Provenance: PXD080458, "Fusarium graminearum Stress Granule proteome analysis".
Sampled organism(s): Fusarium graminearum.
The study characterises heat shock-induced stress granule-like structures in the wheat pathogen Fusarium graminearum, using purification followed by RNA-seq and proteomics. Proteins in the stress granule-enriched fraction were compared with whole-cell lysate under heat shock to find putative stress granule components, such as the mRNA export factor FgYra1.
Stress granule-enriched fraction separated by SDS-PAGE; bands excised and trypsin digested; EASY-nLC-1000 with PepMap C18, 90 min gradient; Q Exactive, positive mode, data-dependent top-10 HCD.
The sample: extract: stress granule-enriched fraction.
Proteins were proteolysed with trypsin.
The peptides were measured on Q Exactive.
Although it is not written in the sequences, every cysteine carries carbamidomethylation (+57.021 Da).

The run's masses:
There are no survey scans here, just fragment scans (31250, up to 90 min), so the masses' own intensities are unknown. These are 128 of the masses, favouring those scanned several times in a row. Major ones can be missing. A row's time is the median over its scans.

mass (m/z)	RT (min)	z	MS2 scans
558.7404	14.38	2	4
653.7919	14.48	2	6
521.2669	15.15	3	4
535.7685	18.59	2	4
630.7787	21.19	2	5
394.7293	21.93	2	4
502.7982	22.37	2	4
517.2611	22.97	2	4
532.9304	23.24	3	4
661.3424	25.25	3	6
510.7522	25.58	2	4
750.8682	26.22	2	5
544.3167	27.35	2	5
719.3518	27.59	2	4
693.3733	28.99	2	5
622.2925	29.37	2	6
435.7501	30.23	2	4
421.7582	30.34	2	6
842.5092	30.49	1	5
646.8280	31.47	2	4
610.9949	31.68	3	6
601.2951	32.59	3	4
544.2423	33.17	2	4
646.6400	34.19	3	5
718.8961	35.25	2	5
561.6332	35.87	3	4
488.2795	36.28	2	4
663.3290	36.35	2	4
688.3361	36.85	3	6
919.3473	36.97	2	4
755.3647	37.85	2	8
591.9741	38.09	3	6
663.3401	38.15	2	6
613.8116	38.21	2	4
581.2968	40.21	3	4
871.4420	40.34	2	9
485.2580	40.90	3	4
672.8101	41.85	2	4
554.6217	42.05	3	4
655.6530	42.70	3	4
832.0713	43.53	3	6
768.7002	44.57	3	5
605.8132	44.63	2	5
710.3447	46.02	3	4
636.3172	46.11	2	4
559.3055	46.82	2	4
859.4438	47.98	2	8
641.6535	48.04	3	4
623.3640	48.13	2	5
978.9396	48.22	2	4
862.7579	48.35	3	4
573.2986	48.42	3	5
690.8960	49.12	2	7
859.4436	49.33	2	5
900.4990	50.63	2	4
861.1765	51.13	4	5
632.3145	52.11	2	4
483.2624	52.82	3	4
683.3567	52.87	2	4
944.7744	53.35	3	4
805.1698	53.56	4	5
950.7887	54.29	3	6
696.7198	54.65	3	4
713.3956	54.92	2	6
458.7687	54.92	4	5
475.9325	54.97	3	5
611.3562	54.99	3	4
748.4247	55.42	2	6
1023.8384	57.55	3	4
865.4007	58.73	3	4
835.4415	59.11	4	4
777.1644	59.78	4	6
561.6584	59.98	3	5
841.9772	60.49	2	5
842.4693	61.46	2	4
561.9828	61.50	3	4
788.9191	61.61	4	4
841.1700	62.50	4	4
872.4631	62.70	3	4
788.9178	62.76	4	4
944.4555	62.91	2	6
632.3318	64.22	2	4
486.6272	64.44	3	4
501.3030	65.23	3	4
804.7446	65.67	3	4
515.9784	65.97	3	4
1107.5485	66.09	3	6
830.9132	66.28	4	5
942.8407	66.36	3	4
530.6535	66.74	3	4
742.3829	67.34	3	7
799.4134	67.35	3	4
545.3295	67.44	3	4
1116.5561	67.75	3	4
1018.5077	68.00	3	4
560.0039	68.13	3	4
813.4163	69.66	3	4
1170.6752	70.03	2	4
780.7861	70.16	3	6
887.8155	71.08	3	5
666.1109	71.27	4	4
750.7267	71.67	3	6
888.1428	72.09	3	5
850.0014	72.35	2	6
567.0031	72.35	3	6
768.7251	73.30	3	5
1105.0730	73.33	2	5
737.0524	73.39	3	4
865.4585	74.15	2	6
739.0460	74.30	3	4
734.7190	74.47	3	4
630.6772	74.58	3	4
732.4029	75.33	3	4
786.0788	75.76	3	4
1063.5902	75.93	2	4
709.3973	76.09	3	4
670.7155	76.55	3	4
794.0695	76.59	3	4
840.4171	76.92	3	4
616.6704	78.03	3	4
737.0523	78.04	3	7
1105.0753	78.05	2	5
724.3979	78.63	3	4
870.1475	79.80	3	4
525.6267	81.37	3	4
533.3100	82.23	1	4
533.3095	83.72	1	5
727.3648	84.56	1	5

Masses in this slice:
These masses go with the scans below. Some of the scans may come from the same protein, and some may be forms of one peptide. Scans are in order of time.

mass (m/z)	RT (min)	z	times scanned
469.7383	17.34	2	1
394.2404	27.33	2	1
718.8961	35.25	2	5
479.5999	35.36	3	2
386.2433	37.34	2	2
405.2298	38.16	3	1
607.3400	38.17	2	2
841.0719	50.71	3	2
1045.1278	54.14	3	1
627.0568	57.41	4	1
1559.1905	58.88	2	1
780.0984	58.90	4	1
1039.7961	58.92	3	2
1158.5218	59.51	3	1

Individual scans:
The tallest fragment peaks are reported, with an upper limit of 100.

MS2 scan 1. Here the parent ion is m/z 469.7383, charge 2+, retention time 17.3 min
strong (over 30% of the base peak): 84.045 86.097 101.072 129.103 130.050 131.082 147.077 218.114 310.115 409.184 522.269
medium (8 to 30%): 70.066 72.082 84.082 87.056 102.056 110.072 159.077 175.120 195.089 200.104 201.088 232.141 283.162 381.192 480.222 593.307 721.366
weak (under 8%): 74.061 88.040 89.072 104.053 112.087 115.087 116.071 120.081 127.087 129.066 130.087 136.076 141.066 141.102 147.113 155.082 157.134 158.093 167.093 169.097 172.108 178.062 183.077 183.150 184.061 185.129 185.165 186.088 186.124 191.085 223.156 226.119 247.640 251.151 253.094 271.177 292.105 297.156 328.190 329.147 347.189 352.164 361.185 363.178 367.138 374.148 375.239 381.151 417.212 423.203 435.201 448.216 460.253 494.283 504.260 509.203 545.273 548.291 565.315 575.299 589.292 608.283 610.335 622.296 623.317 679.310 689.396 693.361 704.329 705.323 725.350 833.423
Peptide call: GHDVIAQAQ [0.99]
Annotation:
* 72.082 = Imm-V
* 84.045 = Imm-Q-NH3
* 86.097 = Imm-L/I
* 88.040 = Imm-D
* 101.072 = Imm-Q
* 110.072 = Imm-H
* 129.066 = y1-H2O
* 130.050 = y1-NH3
* 147.077 = y1
* 157.134 = IA-CO internal
* 167.093 = a2
* 185.129 = IA internal
* 195.089 = b2
* 200.104 = y2-H2O
* 201.088 = y2-NH3
* 218.114 = y2
* 253.094 = HD internal
* 292.105 = b3-H2O
* 297.156 = b6^2+
* 310.115 = b3
* 328.190 = DVI internal
* 329.147 = y3-NH3
* 352.164 = HDV internal
* 361.185 = b7^2+
* 381.192 = a4
* 409.184 = b4
* 417.212 = y4
* 504.260 = b5-H2O
* 522.269 = b5
* 565.315 = a6
* 575.299 = b6-H2O
* 593.307 = b6
* 721.366 = b7

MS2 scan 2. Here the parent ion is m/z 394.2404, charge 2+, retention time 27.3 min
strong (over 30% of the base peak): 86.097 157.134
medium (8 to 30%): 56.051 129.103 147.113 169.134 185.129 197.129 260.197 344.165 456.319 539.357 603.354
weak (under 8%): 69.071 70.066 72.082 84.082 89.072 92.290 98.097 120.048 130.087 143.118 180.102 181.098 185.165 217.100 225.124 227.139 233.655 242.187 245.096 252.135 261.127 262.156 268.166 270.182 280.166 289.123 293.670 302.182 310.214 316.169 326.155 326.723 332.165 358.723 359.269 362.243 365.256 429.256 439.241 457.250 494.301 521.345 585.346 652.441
Peptide call: AIM(+15.99)PVIK [0.99]
Annotation:
* 70.066 = Imm-P
* 72.082 = Imm-V
* 84.082 = Imm-K-NH3
* 86.097 = Imm-L/I
* 129.103 = y1-H2O
* 130.087 = y1-NH3
* 147.113 = y1
* 157.134 = a2
* 169.134 = PV-CO internal
* 185.129 = b2
* 197.129 = PV internal
* 217.100 = M(+15.99)P-CO internal
* 242.187 = y2-H2O
* 245.096 = M(+15.99)P internal
* 260.197 = y2
* 261.127 = IM(+15.99) internal
* 268.166 = b3-CH4SO
* 270.182 = y5-CH4SO^2+
* 293.670 = y5-NH3^2+
* 302.182 = y5^2+
* 310.214 = PVI internal
* 326.723 = y6-CH4SO^2+
* 332.165 = b3
* 344.165 = M(+15.99)PV internal
* 358.723 = y6^2+
* 359.269 = y3
* 362.243 = precursor-CH4SO^2+
* 456.319 = y4
* 457.250 = IM(+15.99)PV internal
* 539.357 = y5-CH4SO
* 603.354 = y5
* 652.441 = y6-CH4SO

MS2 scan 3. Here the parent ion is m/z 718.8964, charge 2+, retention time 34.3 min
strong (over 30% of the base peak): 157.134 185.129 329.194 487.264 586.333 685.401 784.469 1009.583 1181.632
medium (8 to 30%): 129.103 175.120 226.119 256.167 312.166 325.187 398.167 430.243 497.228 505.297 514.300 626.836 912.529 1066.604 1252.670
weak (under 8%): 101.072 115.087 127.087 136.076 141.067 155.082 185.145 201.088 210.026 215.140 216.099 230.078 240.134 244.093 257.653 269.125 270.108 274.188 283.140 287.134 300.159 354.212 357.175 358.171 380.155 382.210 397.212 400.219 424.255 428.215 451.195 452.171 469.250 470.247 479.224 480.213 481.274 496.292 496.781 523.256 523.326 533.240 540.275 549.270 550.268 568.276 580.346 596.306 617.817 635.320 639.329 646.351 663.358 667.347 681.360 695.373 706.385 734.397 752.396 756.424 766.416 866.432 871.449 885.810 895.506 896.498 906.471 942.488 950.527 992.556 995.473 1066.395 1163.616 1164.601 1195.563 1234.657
Peptide call: ALADGPQVVVGTPGR [0.99]
Annotation:
* 101.072 = Imm-Q
* 127.087 = GP-CO internal
* 155.082 = GP internal
* 157.134 = a2
* 175.120 = y1
* 185.129 = b2
* 226.119 = PQ internal
* 244.093 = ADG internal
* 256.167 = b3
* 270.108 = DGP internal
* 283.140 = GPQ internal
* 300.159 = LAD internal
* 312.166 = y3-NH3
* 325.187 = PQV internal
* 329.194 = y3
* 382.210 = GPQV internal
* 398.167 = DGPQ internal
* 400.219 = a5
* 424.255 = PQVV internal
* 428.215 = b5
* 430.243 = y4
* 469.250 = y5-H2O
* 487.264 = y5
* 496.292 = y10-H2O^2+
* 496.781 = y10-NH3^2+
* 505.297 = y10^2+
* 523.326 = PQVVV internal
* 580.346 = PQVVVG internal
* 586.333 = y6
* 626.836 = y13^2+
* 635.320 = b7-H2O
* 685.401 = y7
* 752.396 = b8
* 784.469 = y8
* 895.506 = y9-NH3
* 912.529 = y9
* 950.527 = b10
* 992.556 = y10-NH3
* 1009.583 = y10
* 1066.604 = y11
* 1163.616 = y12-H2O
* 1164.601 = y12-NH3
* 1181.632 = y12
* 1234.657 = y13-H2O
* 1252.670 = y13

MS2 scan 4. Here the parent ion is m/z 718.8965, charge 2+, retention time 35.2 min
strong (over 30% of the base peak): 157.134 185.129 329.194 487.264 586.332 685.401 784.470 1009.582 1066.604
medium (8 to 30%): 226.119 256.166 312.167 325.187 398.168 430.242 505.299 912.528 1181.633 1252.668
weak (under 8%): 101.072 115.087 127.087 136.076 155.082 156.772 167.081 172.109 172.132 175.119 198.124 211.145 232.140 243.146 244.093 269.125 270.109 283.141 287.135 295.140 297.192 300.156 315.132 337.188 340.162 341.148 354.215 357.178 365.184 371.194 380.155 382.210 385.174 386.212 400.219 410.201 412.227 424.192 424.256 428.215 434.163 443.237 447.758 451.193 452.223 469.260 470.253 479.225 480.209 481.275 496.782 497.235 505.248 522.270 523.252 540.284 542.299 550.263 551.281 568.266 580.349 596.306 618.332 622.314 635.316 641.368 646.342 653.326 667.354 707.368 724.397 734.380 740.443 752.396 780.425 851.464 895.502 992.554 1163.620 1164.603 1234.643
Same precursor as scan 3. Recurring here: that scan's y7, y8, y9, y10, y10^2+, y11, y12 and y13.
Peptide call: ALADGPQVVVGTPGR [0.99]
Annotation:
* 101.072 = Imm-Q
* 127.087 = GP-CO internal
* 155.082 = GP internal
* 157.134 = a2
* 175.119 = y1
* 185.129 = b2
* 198.124 = PQ-CO internal
* 226.119 = PQ internal
* 232.140 = y2
* 244.093 = ADG internal
* 256.166 = b3
* 270.109 = DGP internal
* 283.141 = GPQ internal
* 300.156 = LAD internal
* 312.167 = y3-NH3
* 325.187 = PQV internal
* 329.194 = y3
* 341.148 = ADGP internal
* 357.178 = LADG internal
* 371.194 = b4
* 382.210 = GPQV internal
* 398.168 = DGPQ internal
* 400.219 = a5
* 410.201 = b5-H2O
* 412.227 = y4-H2O
* 424.256 = PQVV internal
* 428.215 = b5
* 430.242 = y4
* 447.758 = y9-H2O^2+
* 487.264 = y5
* 496.782 = y10-NH3^2+
* 505.299 = y10^2+
* 580.349 = PQVVVG internal
* 586.332 = y6
* 635.316 = b7-H2O
* 653.326 = b7
* 685.401 = y7
* 724.397 = a8
* 734.380 = b8-H2O
* 752.396 = b8
* 784.470 = y8
* 851.464 = b9
* 895.502 = y9-NH3
* 912.528 = y9
* 992.554 = y10-NH3
* 1009.582 = y10
* 1066.604 = y11
* 1163.620 = y12-H2O
* 1164.603 = y12-NH3
* 1181.633 = y12
* 1252.668 = y13

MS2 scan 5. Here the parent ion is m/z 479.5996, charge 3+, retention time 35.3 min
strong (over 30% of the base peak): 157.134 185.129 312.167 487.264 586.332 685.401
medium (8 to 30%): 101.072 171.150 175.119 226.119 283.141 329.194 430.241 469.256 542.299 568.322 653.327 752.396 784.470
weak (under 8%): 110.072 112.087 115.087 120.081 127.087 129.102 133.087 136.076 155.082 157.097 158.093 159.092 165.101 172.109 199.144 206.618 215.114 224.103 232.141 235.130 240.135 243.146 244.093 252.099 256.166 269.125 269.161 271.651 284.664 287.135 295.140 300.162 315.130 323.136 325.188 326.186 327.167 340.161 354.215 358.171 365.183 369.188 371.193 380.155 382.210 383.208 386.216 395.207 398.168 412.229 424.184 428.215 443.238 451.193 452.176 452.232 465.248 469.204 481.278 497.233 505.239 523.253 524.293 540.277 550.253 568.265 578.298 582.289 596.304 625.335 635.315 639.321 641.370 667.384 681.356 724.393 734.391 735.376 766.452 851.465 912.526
Same neutral mass as scan 3, at another charge. Shared peaks include that scan's y1, y3, y4, y5, y6, y7, y8 and y9.
Peptide call: ALADGPQVVVGTPGR [0.99]
Annotation:
* 101.072 = Imm-Q
* 112.087 = Imm-R-NH3
* 127.087 = GP-CO internal
* 129.102 = VG-CO internal
* 155.082 = GP internal
* 157.097 = VG internal
* 157.134 = a2
* 158.093 = y1-NH3
* 165.101 = y3^2+
* 171.150 = VV-CO internal
* 175.119 = y1
* 185.129 = b2
* 199.144 = VV internal
* 206.618 = y4-H2O^2+
* 215.114 = y2-NH3
* 226.119 = PQ internal
* 232.141 = y2
* 235.130 = y5-H2O^2+
* 244.093 = ADG internal
* 256.166 = b3
* 283.141 = GPQ internal
* 284.664 = y6-H2O^2+
* 312.167 = y3-NH3
* 325.188 = PQV internal
* 329.194 = y3
* 371.193 = b4
* 382.210 = GPQV internal
* 398.168 = DGPQ internal
* 412.229 = y4-H2O
* 428.215 = b5
* 430.241 = y4
* 469.256 = y5-H2O
* 487.264 = y5
* 568.322 = y6-H2O
* 586.332 = y6
* 625.335 = a7
* 635.315 = b7-H2O
* 653.327 = b7
* 667.384 = y7-H2O
* 685.401 = y7
* 734.391 = b8-H2O
* 735.376 = b8-NH3
* 752.396 = b8
* 766.452 = y8-H2O
* 784.470 = y8
* 851.465 = b9
* 912.526 = y9

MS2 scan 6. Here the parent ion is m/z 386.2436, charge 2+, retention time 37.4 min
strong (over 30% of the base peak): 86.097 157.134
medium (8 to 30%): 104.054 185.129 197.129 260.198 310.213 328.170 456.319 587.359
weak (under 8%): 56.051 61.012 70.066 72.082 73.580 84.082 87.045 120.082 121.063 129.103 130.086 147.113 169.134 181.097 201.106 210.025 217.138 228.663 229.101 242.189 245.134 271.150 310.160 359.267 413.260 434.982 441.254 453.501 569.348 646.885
Compared with scan 2, the neutral mass is about 15.99 Da lighter. Recurring here: that scan's b2, y1, y2, y3 and y4. Shifted by that mass: that scan's y5 to 587.359.
Peptide call: AIMPVIK [0.99]
Annotation:
* 70.066 = Imm-P
* 72.082 = Imm-V
* 84.082 = Imm-K-NH3
* 86.097 = Imm-L/I
* 104.054 = Imm-M
* 129.103 = y1-H2O
* 130.086 = y1-NH3
* 147.113 = y1
* 157.134 = a2
* 169.134 = PV-CO internal
* 185.129 = b2
* 197.129 = PV internal
* 201.106 = MP-CO internal
* 217.138 = IM-CO internal
* 228.663 = y4^2+
* 229.101 = MP internal
* 242.189 = y2-H2O
* 245.134 = IM internal
* 260.198 = y2
* 310.213 = PVI internal
* 328.170 = MPV internal
* 359.267 = y3
* 441.254 = IMPV internal
* 456.319 = y4
* 587.359 = y5

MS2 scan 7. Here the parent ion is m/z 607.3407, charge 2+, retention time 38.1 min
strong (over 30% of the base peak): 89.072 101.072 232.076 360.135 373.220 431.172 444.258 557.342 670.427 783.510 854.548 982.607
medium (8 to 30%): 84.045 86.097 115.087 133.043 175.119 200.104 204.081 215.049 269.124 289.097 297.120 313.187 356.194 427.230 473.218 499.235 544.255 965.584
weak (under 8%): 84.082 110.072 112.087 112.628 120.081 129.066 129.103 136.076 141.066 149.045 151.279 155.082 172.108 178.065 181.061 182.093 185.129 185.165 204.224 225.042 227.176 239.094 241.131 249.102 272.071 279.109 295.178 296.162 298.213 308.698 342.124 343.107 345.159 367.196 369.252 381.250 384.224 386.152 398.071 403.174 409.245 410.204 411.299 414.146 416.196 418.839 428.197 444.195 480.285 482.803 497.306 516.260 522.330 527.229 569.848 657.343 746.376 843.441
Peptide call: ACQALILAPTR [0.99]
Annotation:
* 84.045 = Imm-Q-NH3
* 86.097 = Imm-L/I
* 101.072 = Imm-Q
* 112.087 = Imm-R-NH3
* 133.043 = Imm-C(cam)
* 172.108 = QA-CO internal
* 175.119 = y1
* 185.129 = AL internal
* 200.104 = QA internal
* 204.081 = a2
* 227.176 = LI internal
* 232.076 = b2
* 289.097 = CQ internal
* 298.213 = ALI internal
* 313.187 = QAL internal
* 342.124 = b3-H2O
* 343.107 = b3-NH3
* 356.194 = y3-NH3
* 360.135 = b3
* 373.220 = y3
* 403.174 = a4
* 411.299 = ALIL internal
* 414.146 = b4-NH3
* 427.230 = y4-NH3
* 431.172 = b4
* 444.258 = y4
* 473.218 = CQAL internal
* 482.803 = y9-H2O^2+
* 516.260 = a5
* 527.229 = b5-NH3
* 544.255 = b5
* 557.342 = y5
* 657.343 = b6
* 670.427 = y6
* 783.510 = y7
* 854.548 = y8
* 965.584 = y9-NH3
* 982.607 = y9

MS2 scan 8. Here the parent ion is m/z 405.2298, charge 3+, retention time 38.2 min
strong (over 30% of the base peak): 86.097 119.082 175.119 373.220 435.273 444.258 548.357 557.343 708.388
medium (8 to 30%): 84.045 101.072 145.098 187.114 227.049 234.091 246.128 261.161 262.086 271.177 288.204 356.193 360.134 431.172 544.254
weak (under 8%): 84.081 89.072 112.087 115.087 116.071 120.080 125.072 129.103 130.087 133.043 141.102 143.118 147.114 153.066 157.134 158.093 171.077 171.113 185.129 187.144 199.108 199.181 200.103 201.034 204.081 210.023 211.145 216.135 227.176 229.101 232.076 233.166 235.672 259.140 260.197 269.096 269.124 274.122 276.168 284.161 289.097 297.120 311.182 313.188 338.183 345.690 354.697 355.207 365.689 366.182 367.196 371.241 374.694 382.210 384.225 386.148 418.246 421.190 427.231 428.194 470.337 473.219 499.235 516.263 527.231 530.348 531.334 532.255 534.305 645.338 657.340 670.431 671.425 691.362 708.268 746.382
Same neutral mass as scan 7, at another charge and at about the same time. Recurring here: scan 7's b4, b5, b6, y1, y3, y4, y5 and y6.
Peptide call: ACQALILAPTR [0.99]
Annotation:
* 84.045 = Imm-Q-NH3
* 86.097 = Imm-L/I
* 101.072 = Imm-Q
* 112.087 = Imm-R-NH3
* 133.043 = Imm-C(cam)
* 158.093 = y1-NH3
* 175.119 = y1
* 187.114 = y3^2+
* 204.081 = a2
* 232.076 = b2
* 259.140 = y2-NH3
* 276.168 = y2
* 313.188 = QAL internal
* 355.207 = y3-H2O
* 356.193 = y3-NH3
* 360.134 = b3
* 373.220 = y3
* 427.231 = y4-NH3
* 431.172 = b4
* 444.258 = y4
* 473.219 = CQAL internal
* 516.263 = a5
* 527.231 = b5-NH3
* 544.254 = b5
* 557.343 = y5
* 657.340 = b6
* 670.431 = y6

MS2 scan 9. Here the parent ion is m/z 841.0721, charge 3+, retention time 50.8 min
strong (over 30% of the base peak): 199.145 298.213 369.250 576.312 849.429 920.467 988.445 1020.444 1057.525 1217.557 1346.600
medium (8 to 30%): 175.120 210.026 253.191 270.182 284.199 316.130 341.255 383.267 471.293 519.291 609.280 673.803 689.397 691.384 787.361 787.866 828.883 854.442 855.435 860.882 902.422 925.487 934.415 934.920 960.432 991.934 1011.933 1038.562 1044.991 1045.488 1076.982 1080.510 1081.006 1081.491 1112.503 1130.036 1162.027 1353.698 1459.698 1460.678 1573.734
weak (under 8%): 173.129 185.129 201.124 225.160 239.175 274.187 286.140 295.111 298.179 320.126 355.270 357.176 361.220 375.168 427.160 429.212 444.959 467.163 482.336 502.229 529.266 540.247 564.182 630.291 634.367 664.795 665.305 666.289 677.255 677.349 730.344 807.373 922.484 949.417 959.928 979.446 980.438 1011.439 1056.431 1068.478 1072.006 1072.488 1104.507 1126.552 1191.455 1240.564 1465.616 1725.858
Peptide call: VVVAIGDFM(+15.99)NIECHACIGGTSVR [0.99]
Annotation:
* 175.120 = y1
* 185.129 = AI internal
* 199.145 = b2
* 270.182 = VVA internal
* 274.187 = y2
* 284.199 = VAI internal
* 286.140 = IGD internal
* 295.111 = FM(+15.99) internal
* 298.213 = b3
* 320.126 = GDF internal
* 341.255 = a4
* 357.176 = NIE internal
* 361.220 = y3
* 369.250 = b4
* 375.168 = M(+15.99)NI internal
* 383.267 = VVAI internal
* 467.163 = GDFM(+15.99) internal
* 482.336 = b5
* 519.291 = y5
* 529.266 = y10^2+
* 576.312 = y6
* 609.280 = y11^2+
* 664.795 = y12-H2O^2+
* 673.803 = y12^2+
* 689.397 = y7
* 730.344 = y13^2+
* 787.361 = y14^2+
* 787.866 = y14^2+ isotope
* 828.883 = y15-CH4SO^2+
* 849.429 = y8
* 860.882 = y15^2+
* 902.422 = y16-CH4SO^2+
* 920.467 = y9
* 934.415 = y16^2+
* 934.920 = y16^2+ isotope
* 959.928 = y17-CH4SO^2+
* 988.445 = y18-CH4SO^2+
* 991.934 = y17^2+
* 1011.439 = y18-H2O^2+
* 1011.933 = y18-NH3^2+
* 1020.444 = y18^2+
* 1044.991 = y19-CH4SO^2+
* 1045.488 = y19-CH4SO^2+ isotope
* 1057.525 = y10
* 1068.478 = y19-NH3^2+
* 1072.006 = b20-H2O^2+
* 1072.488 = b20-NH3^2+
* 1076.982 = y19^2+
* 1080.510 = y20-CH4SO^2+
* 1081.006 = b20^2+
* 1112.503 = y20^2+
* 1217.557 = y11
* 1346.600 = y12
* 1459.698 = y13
* 1573.734 = y14

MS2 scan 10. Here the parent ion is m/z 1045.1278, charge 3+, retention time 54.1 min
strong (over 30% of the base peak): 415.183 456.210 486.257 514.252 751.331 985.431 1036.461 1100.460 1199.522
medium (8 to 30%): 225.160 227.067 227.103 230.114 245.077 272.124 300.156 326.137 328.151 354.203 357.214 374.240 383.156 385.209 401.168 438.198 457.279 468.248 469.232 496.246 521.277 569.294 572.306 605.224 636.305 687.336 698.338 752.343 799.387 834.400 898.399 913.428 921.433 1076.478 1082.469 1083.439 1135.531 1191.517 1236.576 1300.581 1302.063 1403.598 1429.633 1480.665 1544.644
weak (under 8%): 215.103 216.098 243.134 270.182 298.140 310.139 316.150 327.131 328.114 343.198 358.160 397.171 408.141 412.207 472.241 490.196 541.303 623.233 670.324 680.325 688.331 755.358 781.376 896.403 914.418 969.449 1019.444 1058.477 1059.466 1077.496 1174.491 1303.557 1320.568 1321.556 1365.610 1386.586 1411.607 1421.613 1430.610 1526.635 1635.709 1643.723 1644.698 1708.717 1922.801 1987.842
Peptide call: GLEDVPETQIETNYDETVDSFDDM(+15.99)NLK [0.99]
Annotation:
* 215.103 = DV internal
* 216.098 = TN internal
* 227.067 = ED-H2O internal
* 227.103 = PE internal
* 230.114 = TQ internal
* 243.134 = LE internal
* 245.077 = ED internal
* 298.140 = TVD-H2O internal
* 300.156 = b3
* 310.139 = y5-NH3^2+
* 316.150 = TVD internal
* 328.151 = PET internal
* 343.198 = TQI internal
* 357.214 = y3-NH3
* 358.160 = LED internal
* 374.240 = y3
* 397.171 = b4-H2O
* 408.141 = YDE internal
* 415.183 = b4
* 456.210 = PETQ internal
* 457.279 = y4-CH4SO
* 472.241 = ETQI internal
* 486.257 = a5
* 490.196 = DM(+15.99)NL internal
* 496.246 = b5-H2O
* 514.252 = b5
* 521.277 = y4
* 569.294 = PETQI internal
* 572.306 = y5-CH4SO
* 636.305 = y5
* 687.336 = y6-CH4SO
* 698.338 = PETQIE internal
* 751.331 = y6
* 834.400 = y7-CH4SO
* 898.399 = y7
* 921.433 = y8-CH4SO
* 969.449 = b9
* 985.431 = y8
* 1036.461 = y9-CH4SO
* 1083.439 = y9-NH3
* 1100.460 = y9
* 1135.531 = y10-CH4SO
* 1199.522 = y10
* 1236.576 = y11-CH4SO
* 1300.581 = y11
* 1302.063 = y22-NH3^2+
* 1411.607 = y12-H2O
* 1526.635 = y13-H2O
* 1544.644 = y13
* 1922.801 = y16
* 1987.842 = y17-CH4SO

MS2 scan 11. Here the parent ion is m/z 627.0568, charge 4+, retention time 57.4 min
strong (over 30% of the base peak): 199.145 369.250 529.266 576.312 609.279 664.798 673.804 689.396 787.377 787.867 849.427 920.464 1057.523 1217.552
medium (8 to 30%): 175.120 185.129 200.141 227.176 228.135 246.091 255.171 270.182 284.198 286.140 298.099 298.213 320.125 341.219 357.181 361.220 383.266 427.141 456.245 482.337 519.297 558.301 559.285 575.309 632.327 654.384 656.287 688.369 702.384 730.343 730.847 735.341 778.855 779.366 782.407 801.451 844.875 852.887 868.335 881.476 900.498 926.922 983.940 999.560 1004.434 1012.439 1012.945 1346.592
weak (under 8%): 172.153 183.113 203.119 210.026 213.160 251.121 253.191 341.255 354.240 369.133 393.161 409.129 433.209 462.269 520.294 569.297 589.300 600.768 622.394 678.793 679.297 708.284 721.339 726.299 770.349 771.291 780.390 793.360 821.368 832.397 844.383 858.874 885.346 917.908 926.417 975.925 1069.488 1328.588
Compared with scan 9, this peptide measures about 16.00 Da lighter. The peaks in common include that scan's y10, y10^2+, y11, y11^2+, y12, y12^2+, y13^2+ and y14^2+. Shifted by that mass, divided by the ion's charge: scan 9's y15^2+ to 852.887, y16^2+ to 926.417, y17^2+ to 983.940, y18^2+ to 1012.439.
Peptide call: VVVAIGDFMNIECHACIGGTSVR [0.99]
Annotation:
* 175.120 = y1
* 185.129 = AI internal
* 199.145 = b2
* 200.141 = NI-CO internal
* 228.135 = NI internal
* 246.091 = MN internal
* 270.182 = VVA internal
* 284.198 = VAI internal
* 286.140 = IGD internal
* 298.099 = CH internal
* 298.213 = b3
* 320.125 = GDF internal
* 341.219 = VAIG internal
* 341.255 = a4
* 361.220 = y3
* 369.133 = CHA internal
* 369.250 = b4
* 383.266 = VVAI internal
* 393.161 = FMN internal
* 409.129 = ECH-H2O internal
* 427.141 = ECH internal
* 433.209 = IGDF internal
* 462.269 = y4
* 482.337 = b5
* 519.297 = y5
* 529.266 = y10^2+
* 558.301 = y6-H2O
* 559.285 = y6-NH3
* 576.312 = y6
* 600.768 = y11-NH3^2+
* 609.279 = y11^2+
* 654.384 = b7
* 656.287 = y17^3+
* 664.798 = y12-H2O^2+
* 673.804 = y12^2+
* 689.396 = y7
* 721.339 = y13-H2O^2+
* 730.343 = y13^2+
* 730.847 = y13^2+ isotope
* 778.855 = y14-NH3^2+
* 787.377 = y14^2+
* 801.451 = b8
* 832.397 = y8-NH3
* 844.383 = y15-NH3^2+
* 849.427 = y8
* 852.887 = y15^2+
* 917.908 = y16-NH3^2+
* 920.464 = y9
* 926.417 = y16^2+
* 926.922 = y16^2+ isotope
* 983.940 = y17^2+
* 1012.439 = y18^2+
* 1012.945 = y18^2+ isotope
* 1057.523 = y10
* 1217.552 = y11
* 1328.588 = y12-H2O
* 1346.592 = y12

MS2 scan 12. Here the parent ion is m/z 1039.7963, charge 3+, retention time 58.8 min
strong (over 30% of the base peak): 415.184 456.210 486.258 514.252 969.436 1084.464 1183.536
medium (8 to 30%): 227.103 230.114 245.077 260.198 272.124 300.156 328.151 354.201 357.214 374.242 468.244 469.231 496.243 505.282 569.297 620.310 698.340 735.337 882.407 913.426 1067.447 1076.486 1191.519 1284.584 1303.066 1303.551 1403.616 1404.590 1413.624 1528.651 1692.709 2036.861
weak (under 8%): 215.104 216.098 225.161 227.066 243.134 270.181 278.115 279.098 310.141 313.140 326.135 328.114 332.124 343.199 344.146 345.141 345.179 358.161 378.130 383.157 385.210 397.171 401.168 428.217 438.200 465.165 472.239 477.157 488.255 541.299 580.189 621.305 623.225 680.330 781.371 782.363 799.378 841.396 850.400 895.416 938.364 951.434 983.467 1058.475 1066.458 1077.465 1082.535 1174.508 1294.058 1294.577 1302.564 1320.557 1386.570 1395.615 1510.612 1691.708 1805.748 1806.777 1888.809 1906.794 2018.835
Against scan 10, this peptide measures about 15.99 Da lighter. Recurring here: that scan's b3, b4, b5 and y3. Shifted by that mass: that scan's y4 to 505.282, y5 to 620.310, y6 to 735.337, y7 to 882.407, y9 to 1084.464.
Peptide call: GLEDVPETQIETNYDETVDSFDDMNLK [0.99]
Annotation:
* 215.104 = DV internal
* 216.098 = TN internal
* 227.066 = ED-H2O internal
* 227.103 = PE internal
* 230.114 = TQ internal
* 243.134 = LE internal
* 245.077 = ED internal
* 260.198 = y2
* 278.115 = NY internal
* 279.098 = YD internal
* 300.156 = b3
* 310.141 = PET-H2O internal
* 326.135 = EDV-H2O internal
* 328.151 = PET internal
* 343.199 = TQI internal
* 344.146 = EDV internal
* 345.141 = ETN internal
* 357.214 = y3-NH3
* 358.161 = LED internal
* 374.242 = y3
* 378.130 = FDD internal
* 397.171 = b4-H2O
* 415.184 = b4
* 456.210 = PETQ internal
* 465.165 = DSFD internal
* 472.239 = ETQI internal
* 486.258 = a5
* 488.255 = y4-NH3
* 496.243 = b5-H2O
* 505.282 = y4
* 514.252 = b5
* 569.297 = PETQI internal
* 620.310 = y5
* 698.340 = PETQIE internal
* 735.337 = y6
* 841.396 = b8
* 882.407 = y7
* 951.434 = b9-H2O
* 1066.458 = y9-H2O
* 1067.447 = y9-NH3
* 1082.535 = b10
* 1084.464 = y9
* 1183.536 = y10
* 1284.584 = y11
* 1294.058 = y22-NH3^2+
* 1302.564 = y22^2+
* 1303.066 = y22^2+ isotope
* 1395.615 = y12-H2O
* 1413.624 = y12
* 1528.651 = y13
* 1691.708 = y14
* 1692.709 = y14 isotope
* 1805.748 = y15
* 1888.809 = y16-H2O
* 1906.794 = y16
* 2018.835 = y17-NH3

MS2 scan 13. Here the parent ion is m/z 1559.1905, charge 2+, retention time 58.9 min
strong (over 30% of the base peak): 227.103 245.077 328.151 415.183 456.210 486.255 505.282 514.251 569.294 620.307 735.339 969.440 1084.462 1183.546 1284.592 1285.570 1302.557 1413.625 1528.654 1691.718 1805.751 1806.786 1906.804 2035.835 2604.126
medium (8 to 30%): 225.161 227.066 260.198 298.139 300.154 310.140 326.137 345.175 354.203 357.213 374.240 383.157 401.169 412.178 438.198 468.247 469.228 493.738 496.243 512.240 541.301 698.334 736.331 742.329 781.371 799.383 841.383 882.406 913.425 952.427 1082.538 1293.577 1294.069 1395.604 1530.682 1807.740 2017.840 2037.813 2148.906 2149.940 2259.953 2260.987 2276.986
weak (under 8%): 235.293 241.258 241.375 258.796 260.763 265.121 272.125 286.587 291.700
The same neutral mass as scan 12, in a different charge state and at about the same time. Recurring here: that scan's y10, y11, y12, y13, y14, y15, y16 and y22^2+.
Peptide call: GLEDVPETQIETNYDETVDSFDDMNLK [0.99]
Annotation:
* 227.066 = ED-H2O internal
* 227.103 = PE internal
* 245.077 = ED internal
* 260.198 = y2
* 300.154 = b3
* 310.140 = PET-H2O internal
* 328.151 = PET internal
* 357.213 = y3-NH3
* 374.240 = y3
* 415.183 = b4
* 456.210 = PETQ internal
* 486.255 = a5
* 496.243 = b5-H2O
* 505.282 = y4
* 514.251 = b5
* 569.294 = PETQI internal
* 620.307 = y5
* 698.334 = PETQIE internal
* 735.339 = y6
* 841.383 = b8
* 882.406 = y7
* 952.427 = b9-NH3
* 969.440 = b9
* 1082.538 = b10
* 1084.462 = y9
* 1183.546 = y10
* 1284.592 = y11
* 1293.577 = y22-H2O^2+
* 1294.069 = y22-NH3^2+
* 1302.557 = y22^2+
* 1395.604 = y12-H2O
* 1413.625 = y12
* 1528.654 = y13
* 1530.682 = y26^2+
* 1691.718 = y14
* 1805.751 = y15
* 1906.804 = y16
* 2017.840 = y17-H2O
* 2035.835 = y17
* 2259.953 = y19-NH3
* 2276.986 = y19
* 2604.126 = y22

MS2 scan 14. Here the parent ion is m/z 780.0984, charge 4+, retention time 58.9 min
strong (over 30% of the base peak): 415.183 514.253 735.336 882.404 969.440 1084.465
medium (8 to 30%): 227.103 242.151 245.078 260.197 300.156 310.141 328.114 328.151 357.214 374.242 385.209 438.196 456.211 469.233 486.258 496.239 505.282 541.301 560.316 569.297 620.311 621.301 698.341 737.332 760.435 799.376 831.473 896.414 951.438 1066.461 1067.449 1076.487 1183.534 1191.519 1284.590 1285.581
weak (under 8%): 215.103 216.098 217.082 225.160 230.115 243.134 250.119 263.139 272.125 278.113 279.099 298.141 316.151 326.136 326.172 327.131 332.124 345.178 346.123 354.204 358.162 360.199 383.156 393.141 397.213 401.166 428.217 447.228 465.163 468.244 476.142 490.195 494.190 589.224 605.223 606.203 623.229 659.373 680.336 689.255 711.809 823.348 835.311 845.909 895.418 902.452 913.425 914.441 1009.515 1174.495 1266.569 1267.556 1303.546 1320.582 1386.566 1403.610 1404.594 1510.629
The same neutral mass as scan 13, at another charge and at about the same time. Shared peaks include scan 13's y3, y4, y5, y6, y7, y9, y10 and y11.
Peptide call: GLEDVPETQIETNYDETVDSFDDMNLK [0.99]
Annotation:
* 215.103 = DV internal
* 216.098 = TN internal
* 217.082 = ED-CO internal
* 227.103 = PE internal
* 230.115 = TQ internal
* 242.151 = QI internal
* 243.134 = LE internal
* 245.078 = ED internal
* 250.119 = NY-CO internal
* 260.197 = y2
* 278.113 = NY internal
* 279.099 = YD internal
* 298.141 = TVD-H2O internal
* 300.156 = b3
* 310.141 = PET-H2O internal
* 316.151 = TVD internal
* 326.172 = VPE internal
* 328.114 = DET-H2O internal
* 328.151 = PET internal
* 346.123 = DET internal
* 357.214 = y3-NH3
* 358.162 = LED internal
* 374.242 = y3
* 393.141 = NYD internal
* 415.183 = b4
* 456.211 = PETQ internal
* 465.163 = DSFD internal
* 486.258 = a5
* 494.190 = TNYD internal
* 496.239 = b5-H2O
* 505.282 = y4
* 514.253 = b5
* 569.297 = PETQI internal
* 620.311 = y5
* 698.341 = PETQIE internal
* 735.336 = y6
* 882.404 = y7
* 951.438 = b9-H2O
* 1066.461 = y9-H2O
* 1067.449 = y9-NH3
* 1084.465 = y9
* 1183.534 = y10
* 1266.569 = y11-H2O
* 1267.556 = y11-NH3
* 1284.590 = y11
* 1510.629 = y13-H2O

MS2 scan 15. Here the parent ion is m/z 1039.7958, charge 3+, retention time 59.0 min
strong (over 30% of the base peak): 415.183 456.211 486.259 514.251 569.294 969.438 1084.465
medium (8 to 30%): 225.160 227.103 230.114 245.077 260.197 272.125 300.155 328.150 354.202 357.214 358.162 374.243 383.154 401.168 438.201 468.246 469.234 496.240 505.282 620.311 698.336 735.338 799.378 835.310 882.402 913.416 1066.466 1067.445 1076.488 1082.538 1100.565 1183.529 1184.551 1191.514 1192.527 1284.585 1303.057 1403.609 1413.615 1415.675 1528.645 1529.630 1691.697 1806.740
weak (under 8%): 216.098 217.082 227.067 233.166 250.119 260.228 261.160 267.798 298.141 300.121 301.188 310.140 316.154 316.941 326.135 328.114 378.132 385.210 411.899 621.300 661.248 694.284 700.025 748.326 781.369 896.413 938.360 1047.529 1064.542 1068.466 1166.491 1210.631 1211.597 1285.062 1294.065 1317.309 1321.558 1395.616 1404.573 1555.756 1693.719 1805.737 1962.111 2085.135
Same neutral mass as scan 13, at another charge and at about the same time. Recurring here: that scan's y7, y9, y10, y11, y12, y13, y14 and y15.
Peptide call: GLEDVPETQIETNYDETVDSFDDMNLK [0.99]
Annotation:
* 216.098 = TN internal
* 217.082 = ED-CO internal
* 227.067 = ED-H2O internal
* 227.103 = PE internal
* 230.114 = TQ internal
* 245.077 = ED internal
* 260.197 = y2
* 300.155 = b3
* 310.140 = PET-H2O internal
* 328.150 = PET internal
* 357.214 = y3-NH3
* 358.162 = LED internal
* 374.243 = y3
* 378.132 = FDD internal
* 415.183 = b4
* 456.211 = PETQ internal
* 486.259 = a5
* 496.240 = b5-H2O
* 505.282 = y4
* 514.251 = b5
* 569.294 = PETQI internal
* 620.311 = y5
* 698.336 = PETQIE internal
* 735.338 = y6
* 882.402 = y7
* 969.438 = b9
* 1064.542 = b10-H2O
* 1066.466 = y9-H2O
* 1067.445 = y9-NH3
* 1082.538 = b10
* 1084.465 = y9
* 1166.491 = y10-NH3
* 1183.529 = y10
* 1211.597 = b11
* 1284.585 = y11
* 1294.065 = y22-NH3^2+
* 1395.616 = y12-H2O
* 1413.615 = y12
* 1528.645 = y13
* 1691.697 = y14
* 1805.737 = y15
* 1806.740 = y15 isotope

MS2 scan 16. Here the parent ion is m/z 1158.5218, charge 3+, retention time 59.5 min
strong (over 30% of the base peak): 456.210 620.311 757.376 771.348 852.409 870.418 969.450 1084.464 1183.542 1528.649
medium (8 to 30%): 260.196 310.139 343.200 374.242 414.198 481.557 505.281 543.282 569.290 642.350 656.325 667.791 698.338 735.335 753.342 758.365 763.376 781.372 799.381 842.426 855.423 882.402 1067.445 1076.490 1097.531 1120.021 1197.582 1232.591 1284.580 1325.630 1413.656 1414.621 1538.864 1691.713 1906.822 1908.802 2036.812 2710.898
Relative to scan 12, the neutral mass is about 356.18 Da heavier. The peaks in common include scan 12's y6, y7, y9, y10, y11, y13, y14 and y16. Shifted by that mass: that scan's b3 to 656.325 (b6 here), b4 to 771.348 (b7 here), b5 to 870.418 (b8 here), b8 to 1197.582 (b11 here).
Peptide call: (+42.01)-ADKGLEDVPETQIETNYDETVDSFDDMNLK [0.98]
Annotation:
* 260.196 = y2
* 343.200 = TQI internal
* 374.242 = y3
* 414.198 = b4
* 456.210 = PETQ internal
* 505.281 = y4
* 569.290 = PETQI internal
* 620.311 = y5
* 656.325 = b6
* 698.338 = PETQIE internal
* 735.335 = y6
* 753.342 = b7-H2O
* 771.348 = b7
* 842.426 = a8
* 852.409 = b8-H2O
* 870.418 = b8
* 882.402 = y7
* 969.450 = y8
* 1067.445 = y9-NH3
* 1084.464 = y9
* 1183.542 = y10
* 1197.582 = b11
* 1284.580 = y11
* 1325.630 = b12
* 1528.649 = y13
* 1691.713 = y14
* 1906.822 = y16

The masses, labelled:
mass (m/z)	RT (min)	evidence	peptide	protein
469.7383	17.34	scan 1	GHDVIAQAQ	ATP-dependent RNA helicase eIF4A (A0A2H3FMM2)
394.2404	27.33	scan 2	AIM(+15.99)PVIK	ATP-dependent RNA helicase eIF4A (A0A2H3FMM2)
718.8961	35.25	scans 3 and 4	ALADGPQVVVGTPGR	ATP-dependent RNA helicase eIF4A (A0A2H3FMM2)
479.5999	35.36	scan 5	ALADGPQVVVGTPGR	ATP-dependent RNA helicase eIF4A (A0A2H3FMM2)
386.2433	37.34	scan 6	AIMPVIK	ATP-dependent RNA helicase eIF4A (A0A2H3FMM2)
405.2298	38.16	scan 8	ACQALILAPTR	ATP-dependent RNA helicase eIF4A (A0A2H3FMM2)
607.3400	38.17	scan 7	ACQALILAPTR	ATP-dependent RNA helicase eIF4A (A0A2H3FMM2)
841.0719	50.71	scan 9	VVVAIGDFM(+15.99)NIECHACIGGTSVR	ATP-dependent RNA helicase eIF4A (A0A2H3FMM2)
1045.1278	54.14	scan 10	GLEDVPETQIETNYDETVDSFDDM(+15.99)NLK	ATP-dependent RNA helicase eIF4A (A0A2H3FMM2)
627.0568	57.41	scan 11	VVVAIGDFMNIECHACIGGTSVR	ATP-dependent RNA helicase eIF4A (A0A2H3FMM2)
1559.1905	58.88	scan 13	GLEDVPETQIETNYDETVDSFDDMNLK	ATP-dependent RNA helicase eIF4A (A0A2H3FMM2)
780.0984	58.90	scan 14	GLEDVPETQIETNYDETVDSFDDMNLK	ATP-dependent RNA helicase eIF4A (A0A2H3FMM2)
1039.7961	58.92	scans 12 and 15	GLEDVPETQIETNYDETVDSFDDMNLK	ATP-dependent RNA helicase eIF4A (A0A2H3FMM2)
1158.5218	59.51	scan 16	(+42.01)-ADKGLEDVPETQIETNYDETVDSFDDMNLK	ATP-dependent RNA helicase eIF4A (A0A2H3FMM2)

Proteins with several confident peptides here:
- Scans 1, 2, 3, 4, 5, 6, 7, 8, 9, 10, 11, 12, 13, 14, 15 and 16: 7 peptides of ATP-dependent RNA helicase eIF4A (FUG_LOCUS477295, A0A2H3FMM2, Gibberella zeae). These scans cover residues 2-31, 53-68, 91-101, 110-132 and 137-151 of its 396 residues.